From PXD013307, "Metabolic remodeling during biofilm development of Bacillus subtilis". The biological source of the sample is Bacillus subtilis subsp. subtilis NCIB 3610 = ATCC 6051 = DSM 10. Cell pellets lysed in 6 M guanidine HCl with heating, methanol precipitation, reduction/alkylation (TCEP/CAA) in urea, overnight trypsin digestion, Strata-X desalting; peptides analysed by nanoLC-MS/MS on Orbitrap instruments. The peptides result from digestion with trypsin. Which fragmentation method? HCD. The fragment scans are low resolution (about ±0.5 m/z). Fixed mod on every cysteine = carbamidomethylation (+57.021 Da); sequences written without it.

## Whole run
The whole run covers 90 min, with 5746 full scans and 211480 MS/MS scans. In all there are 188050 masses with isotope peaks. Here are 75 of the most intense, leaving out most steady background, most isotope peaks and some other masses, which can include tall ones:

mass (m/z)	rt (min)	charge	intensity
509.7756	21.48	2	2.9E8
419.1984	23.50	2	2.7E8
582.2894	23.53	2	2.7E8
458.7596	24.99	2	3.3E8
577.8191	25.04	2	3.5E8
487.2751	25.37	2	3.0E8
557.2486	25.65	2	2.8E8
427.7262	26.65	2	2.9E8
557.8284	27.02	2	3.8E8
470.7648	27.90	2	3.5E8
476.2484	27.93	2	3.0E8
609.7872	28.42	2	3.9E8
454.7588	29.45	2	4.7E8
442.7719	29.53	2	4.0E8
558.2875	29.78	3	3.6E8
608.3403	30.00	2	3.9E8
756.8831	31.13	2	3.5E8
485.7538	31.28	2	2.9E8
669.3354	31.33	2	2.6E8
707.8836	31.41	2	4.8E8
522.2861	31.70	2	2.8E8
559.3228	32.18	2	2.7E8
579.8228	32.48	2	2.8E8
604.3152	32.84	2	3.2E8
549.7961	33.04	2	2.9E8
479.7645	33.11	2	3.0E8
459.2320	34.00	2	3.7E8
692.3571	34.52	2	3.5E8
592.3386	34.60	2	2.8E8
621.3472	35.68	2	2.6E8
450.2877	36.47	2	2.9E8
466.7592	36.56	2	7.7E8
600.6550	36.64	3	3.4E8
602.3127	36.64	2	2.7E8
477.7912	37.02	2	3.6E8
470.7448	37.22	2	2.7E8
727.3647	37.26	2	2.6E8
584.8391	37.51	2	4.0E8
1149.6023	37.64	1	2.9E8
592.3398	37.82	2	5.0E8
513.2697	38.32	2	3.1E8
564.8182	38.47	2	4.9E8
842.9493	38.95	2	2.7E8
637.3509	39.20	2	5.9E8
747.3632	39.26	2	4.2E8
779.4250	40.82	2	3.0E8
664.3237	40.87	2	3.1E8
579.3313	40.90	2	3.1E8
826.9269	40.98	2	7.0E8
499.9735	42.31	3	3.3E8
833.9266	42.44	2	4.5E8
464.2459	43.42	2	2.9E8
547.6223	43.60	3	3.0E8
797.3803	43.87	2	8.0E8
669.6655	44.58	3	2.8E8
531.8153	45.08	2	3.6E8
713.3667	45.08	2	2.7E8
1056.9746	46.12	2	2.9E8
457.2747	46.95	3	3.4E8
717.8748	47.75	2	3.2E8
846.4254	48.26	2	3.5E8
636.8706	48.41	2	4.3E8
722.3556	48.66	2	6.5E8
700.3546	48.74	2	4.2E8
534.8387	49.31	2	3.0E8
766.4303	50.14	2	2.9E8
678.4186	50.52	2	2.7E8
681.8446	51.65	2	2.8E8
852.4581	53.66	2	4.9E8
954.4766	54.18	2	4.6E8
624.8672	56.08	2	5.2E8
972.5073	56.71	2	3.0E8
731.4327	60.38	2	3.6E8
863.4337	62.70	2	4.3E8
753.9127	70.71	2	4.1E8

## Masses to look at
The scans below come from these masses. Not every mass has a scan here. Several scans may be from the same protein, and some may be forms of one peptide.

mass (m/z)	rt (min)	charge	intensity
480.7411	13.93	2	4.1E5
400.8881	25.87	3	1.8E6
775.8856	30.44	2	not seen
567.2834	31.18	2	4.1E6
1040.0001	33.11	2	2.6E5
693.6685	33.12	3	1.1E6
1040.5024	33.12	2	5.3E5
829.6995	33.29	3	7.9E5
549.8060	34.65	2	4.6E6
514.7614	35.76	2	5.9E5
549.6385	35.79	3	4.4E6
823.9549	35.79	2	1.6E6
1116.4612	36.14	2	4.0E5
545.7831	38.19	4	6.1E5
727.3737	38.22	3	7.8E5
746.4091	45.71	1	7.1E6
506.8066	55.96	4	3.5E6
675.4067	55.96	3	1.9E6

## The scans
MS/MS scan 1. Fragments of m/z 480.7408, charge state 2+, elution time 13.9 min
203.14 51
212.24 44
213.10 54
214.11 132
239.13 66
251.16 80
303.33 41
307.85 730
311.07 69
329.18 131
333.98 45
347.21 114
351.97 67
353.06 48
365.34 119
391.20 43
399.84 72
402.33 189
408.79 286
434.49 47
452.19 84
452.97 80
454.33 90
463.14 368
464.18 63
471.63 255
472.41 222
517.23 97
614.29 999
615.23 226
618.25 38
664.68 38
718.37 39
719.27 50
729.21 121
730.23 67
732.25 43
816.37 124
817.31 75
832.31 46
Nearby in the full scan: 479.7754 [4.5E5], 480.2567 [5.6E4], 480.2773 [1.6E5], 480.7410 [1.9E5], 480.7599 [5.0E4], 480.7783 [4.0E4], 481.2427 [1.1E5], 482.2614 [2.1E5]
Matched peaks: y2 +KR 303.33; y3 +V 402.33; y4 +D 517.23; y5 +P 614.29; y5^2+ 307.85; y6 +D 729.21; y6^2+ 365.34; y7 +S 816.37; y7^2+ 408.79; y8^2+ +S 452.19; b4 347.21; b3-18 214.11; b4-18 329.18; precursor-18^2+ 471.63; y5 isotope 615.23; y6 isotope 730.23; y7 isotope 817.31
ID: GSSDPDVKR
Assignment confidence: 0.99

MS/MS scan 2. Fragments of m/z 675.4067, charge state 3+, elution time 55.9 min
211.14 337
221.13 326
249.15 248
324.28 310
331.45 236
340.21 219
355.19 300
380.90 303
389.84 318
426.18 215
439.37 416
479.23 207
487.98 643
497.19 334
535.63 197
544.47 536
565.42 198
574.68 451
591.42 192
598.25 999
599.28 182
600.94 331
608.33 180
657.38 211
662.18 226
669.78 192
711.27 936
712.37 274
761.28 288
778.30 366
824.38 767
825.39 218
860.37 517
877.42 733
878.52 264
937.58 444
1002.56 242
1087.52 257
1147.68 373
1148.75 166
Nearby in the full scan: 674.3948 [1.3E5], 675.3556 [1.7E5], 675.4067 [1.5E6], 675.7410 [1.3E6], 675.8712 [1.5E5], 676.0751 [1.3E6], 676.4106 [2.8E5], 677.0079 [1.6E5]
Matched peaks: y3 +HAK 355.19; y4 +A 426.18; y5 +A 497.19; y5^2+ 249.15; y6 +T 598.25; y7 +L 711.27; y8 +L 824.38; y9 +L 937.58; y11 +PL 1147.68; y11^2+ 574.68; b6 608.33; b7^2+ +A 340.21; b8 +V 778.30; b8^2+ 389.84; b9 +V 877.42; b9^2+ 439.37; b10^2+ +P 487.98; b11 +L 1087.52; b11^2+ 544.47; b12^2+ +L 600.94; b13^2+ +L 657.38; y11-18^2+ 565.42; b7-17 662.18; b8-17 761.28; b9-17 860.37; b11-18^2+ or b11-17^2+ 535.63; y6 isotope 599.28; y7 isotope 712.37; y8 isotope 825.39; b9 isotope 878.52; y11 isotope 1148.75
ID: QGATHIAVVPLLLLTAAHAK
Assignment confidence: 0.99

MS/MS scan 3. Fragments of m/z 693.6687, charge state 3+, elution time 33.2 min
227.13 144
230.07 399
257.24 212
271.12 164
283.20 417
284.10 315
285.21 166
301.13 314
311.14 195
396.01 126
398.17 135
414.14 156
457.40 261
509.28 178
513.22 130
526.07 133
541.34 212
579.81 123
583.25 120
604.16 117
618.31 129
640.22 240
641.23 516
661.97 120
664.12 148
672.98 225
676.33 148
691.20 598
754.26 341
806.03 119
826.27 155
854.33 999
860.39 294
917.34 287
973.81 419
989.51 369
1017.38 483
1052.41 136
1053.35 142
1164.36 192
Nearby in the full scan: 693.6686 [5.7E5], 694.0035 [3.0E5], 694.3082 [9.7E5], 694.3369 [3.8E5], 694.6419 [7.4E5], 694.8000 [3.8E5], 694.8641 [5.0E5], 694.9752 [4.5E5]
Matched peaks: y5 583.25; y6 +G 640.22; y10 1052.41; y15^2+ 826.27; b5 541.34; b5^2+ 271.12; b12^2+ 664.12
ID: KGEIIDENQPDSIGSSDFK
Assignment confidence: 0.90

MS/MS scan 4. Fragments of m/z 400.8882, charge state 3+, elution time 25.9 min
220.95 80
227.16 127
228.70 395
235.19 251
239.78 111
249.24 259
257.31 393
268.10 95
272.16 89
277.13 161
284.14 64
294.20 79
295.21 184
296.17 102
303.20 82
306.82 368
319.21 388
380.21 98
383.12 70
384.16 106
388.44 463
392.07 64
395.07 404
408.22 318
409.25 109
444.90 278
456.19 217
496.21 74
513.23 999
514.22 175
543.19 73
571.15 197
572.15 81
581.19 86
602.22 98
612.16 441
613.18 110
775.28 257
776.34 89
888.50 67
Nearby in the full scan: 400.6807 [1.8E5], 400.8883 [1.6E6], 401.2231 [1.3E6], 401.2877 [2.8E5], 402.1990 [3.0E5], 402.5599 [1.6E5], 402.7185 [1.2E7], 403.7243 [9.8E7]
Matched peaks: y3 +GSR 319.21; y4 +H 456.19; y4^2+ 228.70; y5 +G 513.23; y5^2+ 257.31; y6 +V 612.16; y6^2+ 306.82; y7 +Y 775.28; y7^2+ 388.44; y8 +L 888.50; y8^2+ 444.90; y5-17 496.21; b4-18 408.22; b5^2+ or b3-18 295.21; precursor-18^3+ 395.07; y5 isotope 514.22; y6 isotope 613.18; y7 isotope 776.34
ID: QAILYVGHGSR
Assignment confidence: 0.99

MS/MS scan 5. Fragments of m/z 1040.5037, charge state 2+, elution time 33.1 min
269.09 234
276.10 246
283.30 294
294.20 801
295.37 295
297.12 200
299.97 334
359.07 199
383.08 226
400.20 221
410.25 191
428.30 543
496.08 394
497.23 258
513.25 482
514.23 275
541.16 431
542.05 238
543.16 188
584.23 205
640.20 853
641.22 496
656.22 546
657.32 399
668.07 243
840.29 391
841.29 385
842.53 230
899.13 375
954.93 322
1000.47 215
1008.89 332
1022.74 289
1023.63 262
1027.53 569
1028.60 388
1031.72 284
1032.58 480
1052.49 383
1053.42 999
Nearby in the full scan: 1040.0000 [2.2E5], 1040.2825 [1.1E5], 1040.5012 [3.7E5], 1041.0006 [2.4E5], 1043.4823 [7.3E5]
Matched peaks: y2 +FK 294.20; y4 +SD 496.08; y6 +GS 640.20; y8 +SI 840.29; y10 +PD 1052.49; b4 428.30; b5 +I 541.16; b6 +D 656.22; b8 +EN 899.13; b9 +Q 1027.53; y2-18 276.10; b3-18 297.12; b4-18 410.25; a4 400.20; precursor-17^2+ 1031.72; b9 isotope 1028.60
ID: KGEIIDENQPDSIGSSDFK at M+1
Assignment confidence: 0.99

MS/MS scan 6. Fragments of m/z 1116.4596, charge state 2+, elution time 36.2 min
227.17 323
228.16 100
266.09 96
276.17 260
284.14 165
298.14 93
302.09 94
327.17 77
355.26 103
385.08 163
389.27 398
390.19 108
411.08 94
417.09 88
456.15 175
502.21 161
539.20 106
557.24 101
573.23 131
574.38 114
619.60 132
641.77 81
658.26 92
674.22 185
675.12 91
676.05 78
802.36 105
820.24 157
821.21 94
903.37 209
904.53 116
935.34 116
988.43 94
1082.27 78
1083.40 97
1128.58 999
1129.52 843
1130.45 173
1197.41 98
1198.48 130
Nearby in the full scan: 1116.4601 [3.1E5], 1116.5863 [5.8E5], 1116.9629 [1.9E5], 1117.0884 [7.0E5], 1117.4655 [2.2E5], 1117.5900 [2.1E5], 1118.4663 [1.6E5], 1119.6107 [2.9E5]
Matched peaks: y2 +AH 227.17; y3 +A 298.14; y4 +S 385.08; y5 +A 456.15; y9 820.24; y10 +D 935.34; y11 +F 1082.27; y12 +D 1197.41; b3 +ETA 302.09; y9-18 802.36; b3-18 284.14; b4-18 355.26; b6-17 557.24; y9 isotope 821.21
ID: ETAANSEGQFDFDGGSYASAAH
Assignment confidence: 0.99

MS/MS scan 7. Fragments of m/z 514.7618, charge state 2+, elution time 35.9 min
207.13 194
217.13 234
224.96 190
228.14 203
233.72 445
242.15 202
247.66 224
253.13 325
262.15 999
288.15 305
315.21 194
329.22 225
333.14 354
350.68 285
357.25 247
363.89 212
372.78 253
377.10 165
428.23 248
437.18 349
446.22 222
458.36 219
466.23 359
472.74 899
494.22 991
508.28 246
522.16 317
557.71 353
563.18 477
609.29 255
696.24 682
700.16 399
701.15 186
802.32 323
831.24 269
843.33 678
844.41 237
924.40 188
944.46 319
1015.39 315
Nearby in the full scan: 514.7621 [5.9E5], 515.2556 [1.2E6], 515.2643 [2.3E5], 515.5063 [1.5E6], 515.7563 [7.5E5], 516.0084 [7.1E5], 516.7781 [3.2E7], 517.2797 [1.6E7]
Matched peaks: y2 +SR 262.15; y4 +LA 446.22; y5 +Y 609.29; y7 +FS 843.33; y4-18 428.23; y3-18 or b3-18 315.21; y3 or b3 333.14; y6 or b6 696.24; y7 isotope 844.41
ID: NAFSYLASR
Assignment confidence: 0.99

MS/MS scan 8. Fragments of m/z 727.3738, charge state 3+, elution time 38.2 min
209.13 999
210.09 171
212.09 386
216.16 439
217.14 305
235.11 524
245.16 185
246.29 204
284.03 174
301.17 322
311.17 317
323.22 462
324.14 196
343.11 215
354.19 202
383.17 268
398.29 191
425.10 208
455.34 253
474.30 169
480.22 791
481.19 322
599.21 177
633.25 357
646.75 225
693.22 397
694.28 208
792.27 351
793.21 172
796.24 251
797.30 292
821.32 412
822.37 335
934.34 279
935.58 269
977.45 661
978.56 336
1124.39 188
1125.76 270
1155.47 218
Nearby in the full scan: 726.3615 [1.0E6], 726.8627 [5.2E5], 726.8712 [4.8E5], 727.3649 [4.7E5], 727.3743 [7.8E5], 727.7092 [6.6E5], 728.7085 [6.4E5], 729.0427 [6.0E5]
Matched peaks: y2 +VK 246.29; y3 +H 383.17; y4 +P 480.22; y7 +GFH 821.32; y8 +I 934.34; y12^2+ 693.22; b2 +AH 209.13; b3 +N 323.22; b6 +PNV 633.25; b7 +Y 796.24; b8^2+ +L 455.34; y5-18 599.21; y4 isotope 481.19
ID: AHNPNVYLSSYIGFHPHVK
Assignment confidence: 0.99

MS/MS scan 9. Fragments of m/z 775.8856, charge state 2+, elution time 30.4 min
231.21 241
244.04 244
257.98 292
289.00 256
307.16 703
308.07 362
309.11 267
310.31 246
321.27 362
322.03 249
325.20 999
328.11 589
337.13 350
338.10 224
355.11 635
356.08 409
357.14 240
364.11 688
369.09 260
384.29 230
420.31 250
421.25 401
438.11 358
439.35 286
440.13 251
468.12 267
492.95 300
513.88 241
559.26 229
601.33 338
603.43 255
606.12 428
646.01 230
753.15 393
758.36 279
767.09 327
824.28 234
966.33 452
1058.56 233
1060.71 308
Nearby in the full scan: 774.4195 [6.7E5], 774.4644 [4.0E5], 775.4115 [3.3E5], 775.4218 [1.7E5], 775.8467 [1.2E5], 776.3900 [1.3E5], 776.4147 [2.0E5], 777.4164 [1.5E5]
Matched peaks: y2 +CK 307.16; y3 +G 364.11; y4 +E 492.95; y5 +L 606.12; y6 +F 753.15; y7 +A 824.28; y9 +AA 966.33; b3 +KAQ 328.11; b10 1058.56; y2-18 289.00; b4-18 438.11; precursor-18^2+ 767.09
ID: KAQQEAAAFLEGCK
Assignment confidence: 0.99

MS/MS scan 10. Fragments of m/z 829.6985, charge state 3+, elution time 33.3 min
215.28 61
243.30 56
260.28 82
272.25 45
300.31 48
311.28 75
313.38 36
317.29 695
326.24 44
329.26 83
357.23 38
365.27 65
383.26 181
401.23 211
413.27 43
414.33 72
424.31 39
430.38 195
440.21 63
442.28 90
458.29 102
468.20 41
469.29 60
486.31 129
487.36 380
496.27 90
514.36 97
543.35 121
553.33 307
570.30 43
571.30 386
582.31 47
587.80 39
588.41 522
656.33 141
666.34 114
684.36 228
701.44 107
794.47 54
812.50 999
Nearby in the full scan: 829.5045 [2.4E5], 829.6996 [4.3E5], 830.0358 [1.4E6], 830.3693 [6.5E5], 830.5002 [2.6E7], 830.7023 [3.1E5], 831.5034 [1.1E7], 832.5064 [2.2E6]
Matched peaks: b4 486.31; b4-17 469.29; a3 357.23; a4 458.29
ID: VRETAANSEGQFDFDGGSYASAAH
Assignment confidence: 0.60
Not ruled out: something unlisted (prob. 0.40)

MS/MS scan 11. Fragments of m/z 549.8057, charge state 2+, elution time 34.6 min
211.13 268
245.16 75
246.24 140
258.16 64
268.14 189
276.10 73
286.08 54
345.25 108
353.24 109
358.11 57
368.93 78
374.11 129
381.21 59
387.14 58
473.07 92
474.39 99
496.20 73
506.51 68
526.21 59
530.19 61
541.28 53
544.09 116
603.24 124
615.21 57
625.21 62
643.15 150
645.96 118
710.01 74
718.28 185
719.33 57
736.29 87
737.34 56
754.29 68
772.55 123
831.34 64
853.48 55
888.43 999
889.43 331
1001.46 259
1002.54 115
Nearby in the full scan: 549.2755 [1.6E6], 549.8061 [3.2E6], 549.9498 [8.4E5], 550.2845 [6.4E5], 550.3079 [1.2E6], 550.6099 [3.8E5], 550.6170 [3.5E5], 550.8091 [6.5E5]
Matched peaks: y2 +VK 246.24; y3 +V 345.25; y4 +E 474.39; y5 +E 603.24; y6 +D 718.28; y7 +I 831.34; y8 +G 888.43; y9 +I 1001.46; b2 +PI 211.13; b3 +G 268.14; b4 +I 381.21; b5 +D 496.20; b6 +E 625.21; b7 +E 754.29; b8 +V 853.48; b7-18 736.29; a4 353.24; y6 isotope 719.33; y8 isotope 889.43; y9 isotope 1002.54
ID: PIGIDEEVVK
Assignment confidence: 0.99

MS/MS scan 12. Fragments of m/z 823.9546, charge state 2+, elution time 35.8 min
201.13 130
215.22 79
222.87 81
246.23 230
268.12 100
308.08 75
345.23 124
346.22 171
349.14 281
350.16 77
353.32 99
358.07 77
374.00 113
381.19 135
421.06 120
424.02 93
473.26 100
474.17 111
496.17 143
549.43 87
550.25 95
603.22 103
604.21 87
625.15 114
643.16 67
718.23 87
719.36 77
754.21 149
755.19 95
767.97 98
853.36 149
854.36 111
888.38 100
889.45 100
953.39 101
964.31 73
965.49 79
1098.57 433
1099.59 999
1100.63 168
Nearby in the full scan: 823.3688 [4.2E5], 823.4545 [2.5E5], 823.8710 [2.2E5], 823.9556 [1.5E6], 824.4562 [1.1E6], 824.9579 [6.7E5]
Compared with scan 11, this peptide measures about 548.30 Da heavier. Shared peaks include scan 11's y2, y3, y4, y5, y6 and y8.
Matched peaks: y2 +VK 246.23; y3 +V 345.23; y4 +E 474.17; y5 +E 603.22; y6 +D 718.23; y8 +GI 888.38; y10 +PI 1098.57; b2 +IS 201.13; b4 +YG 421.06; b5 +K 549.43; b3-18 346.22
ID: ISYGKPIGIDEEVVK
Assignment confidence: 0.99

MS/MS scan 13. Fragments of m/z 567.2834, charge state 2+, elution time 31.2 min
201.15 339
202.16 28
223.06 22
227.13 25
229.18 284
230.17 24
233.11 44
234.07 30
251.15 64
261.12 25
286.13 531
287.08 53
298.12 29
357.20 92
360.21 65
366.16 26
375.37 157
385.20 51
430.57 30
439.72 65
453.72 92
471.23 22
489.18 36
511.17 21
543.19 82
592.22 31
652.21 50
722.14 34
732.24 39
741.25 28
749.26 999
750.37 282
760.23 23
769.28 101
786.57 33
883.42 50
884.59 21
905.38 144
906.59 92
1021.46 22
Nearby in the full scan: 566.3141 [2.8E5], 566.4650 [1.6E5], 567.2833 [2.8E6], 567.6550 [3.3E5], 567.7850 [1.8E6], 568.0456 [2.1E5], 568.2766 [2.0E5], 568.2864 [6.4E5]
Matched peaks: y3 +NAR 360.21; y4 +E 489.18; y5 +Y 652.21; y6 +P 749.26; y6^2+ 375.37; y8 +GV 905.38; y8^2+ 453.72; b2 +DI 229.18; b3 +G 286.13; b4 +V 385.20; y4-18 471.23; y6-17 732.24; a2 201.15; a4 357.20; y6 isotope 750.37
ID: DIGVPYENAR
Assignment confidence: 0.99

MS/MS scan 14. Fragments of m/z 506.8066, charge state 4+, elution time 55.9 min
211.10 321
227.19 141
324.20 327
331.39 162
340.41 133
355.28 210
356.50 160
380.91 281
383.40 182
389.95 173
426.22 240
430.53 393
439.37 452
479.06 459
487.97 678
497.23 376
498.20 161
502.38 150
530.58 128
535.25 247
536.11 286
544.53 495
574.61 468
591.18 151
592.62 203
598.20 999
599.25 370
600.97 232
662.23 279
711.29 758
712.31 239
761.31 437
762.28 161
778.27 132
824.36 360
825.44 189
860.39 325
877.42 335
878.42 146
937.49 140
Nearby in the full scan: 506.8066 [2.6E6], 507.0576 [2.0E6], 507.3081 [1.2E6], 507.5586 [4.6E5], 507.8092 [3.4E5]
The same neutral mass as scan 2, in a different charge state and at about the same time. The peaks in common include scan 2's y3, y4, y5, y6, y7, y8, y9 and y11^2+.
Matched peaks: y3 +HAK 355.28; y4 +A 426.22; y5 +A 497.23; y6 +T 598.20; y7 +L 711.29; y8 +L 824.36; y9 +L 937.49; y11^2+ +PL 574.61; y11^3+ 383.40; b7^2+ 340.41; b8 +V 778.27; b8^2+ 389.95; b9 +V 877.42; b9^2+ 439.37; b10^2+ +P 487.97; b11^2+ +L 544.53; b12^2+ +L 600.97; b6-17 591.18; b7-17 662.23; b11-18^2+ 535.25; precursor-18^4+ 502.38; y5 isotope 498.20; y6 isotope 599.25; y7 isotope 712.31; y8 isotope 825.44; b9 isotope 878.42
ID: QGATHIAVVPLLLLTAAHAK
Assignment confidence: 0.99

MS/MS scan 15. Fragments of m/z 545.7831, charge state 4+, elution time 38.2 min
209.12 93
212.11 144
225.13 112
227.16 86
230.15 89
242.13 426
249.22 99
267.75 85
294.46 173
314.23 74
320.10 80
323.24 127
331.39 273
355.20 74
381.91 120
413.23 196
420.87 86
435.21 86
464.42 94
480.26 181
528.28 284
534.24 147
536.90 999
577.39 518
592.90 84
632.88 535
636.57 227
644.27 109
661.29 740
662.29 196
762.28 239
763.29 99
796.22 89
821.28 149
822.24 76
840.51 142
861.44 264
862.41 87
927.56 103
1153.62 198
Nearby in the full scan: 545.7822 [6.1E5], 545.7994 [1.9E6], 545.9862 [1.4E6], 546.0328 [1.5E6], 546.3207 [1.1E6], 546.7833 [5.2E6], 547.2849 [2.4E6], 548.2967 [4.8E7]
Same neutral mass as scan 8, in a different charge state and at about the same time. Shared peaks include that scan's b2, b3, b7, y4 and y7.
Matched peaks: y4 480.26; y7 +GFH 821.28; y10^2+ +SYI 592.90; y11^2+ +S 636.57; b2 +AH 209.12; b3 +N 323.24; b5 +PN 534.24; b5^2+ 267.75; b7 +VY 796.22; y7 isotope 822.24
ID: AHNPNVYLSSYIGFHPHVK
Assignment confidence: 0.99

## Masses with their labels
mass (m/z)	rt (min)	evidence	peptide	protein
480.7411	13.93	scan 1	GSSDPDVKR	sirB
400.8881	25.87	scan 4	QAILYVGHGSR	sirB
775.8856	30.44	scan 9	KAQQEAAAFLEGCK	sirB
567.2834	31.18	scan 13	DIGVPYENAR	sirB
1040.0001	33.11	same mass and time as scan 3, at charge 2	KGEIIDENQPDSIGSSDFK	rapI
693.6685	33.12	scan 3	KGEIIDENQPDSIGSSDFK	rapI
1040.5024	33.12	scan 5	KGEIIDENQPDSIGSSDFK at M+1	rapI
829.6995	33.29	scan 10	VRETAANSEGQFDFDGGSYASAAH (uncertain)	sirB, if the peptide is right
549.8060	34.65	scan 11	PIGIDEEVVK	sirB
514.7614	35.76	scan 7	NAFSYLASR	rapI
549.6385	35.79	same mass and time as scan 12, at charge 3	ISYGKPIGIDEEVVK	sirB
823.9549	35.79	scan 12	ISYGKPIGIDEEVVK	sirB
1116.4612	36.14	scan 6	ETAANSEGQFDFDGGSYASAAH	sirB
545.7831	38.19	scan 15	AHNPNVYLSSYIGFHPHVK	sirB
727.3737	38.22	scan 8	AHNPNVYLSSYIGFHPHVK	sirB
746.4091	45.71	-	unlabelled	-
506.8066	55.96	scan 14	QGATHIAVVPLLLLTAAHAK	sirB
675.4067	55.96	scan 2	QGATHIAVVPLLLLTAAHAK	sirB

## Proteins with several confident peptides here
- Scans 1, 2, 4, 6, 8, 9, 11, 12, 13, 14 and 15: 9 peptides of Sirohydrochlorin ferrochelatase (sirB, O34632). These scans cover residues 3-13, 16-29, 59-78, 97-111, 119-128, 135-143, 213-231 and 240-261 of its 261 residues. Scan 10 may belong here too.
- Scans 3, 5 and 7: 2 peptides of Response regulator aspartate phosphatase I (rapI, P96649). These scans cover residues 323-331 and 373-391 of its 391 residues.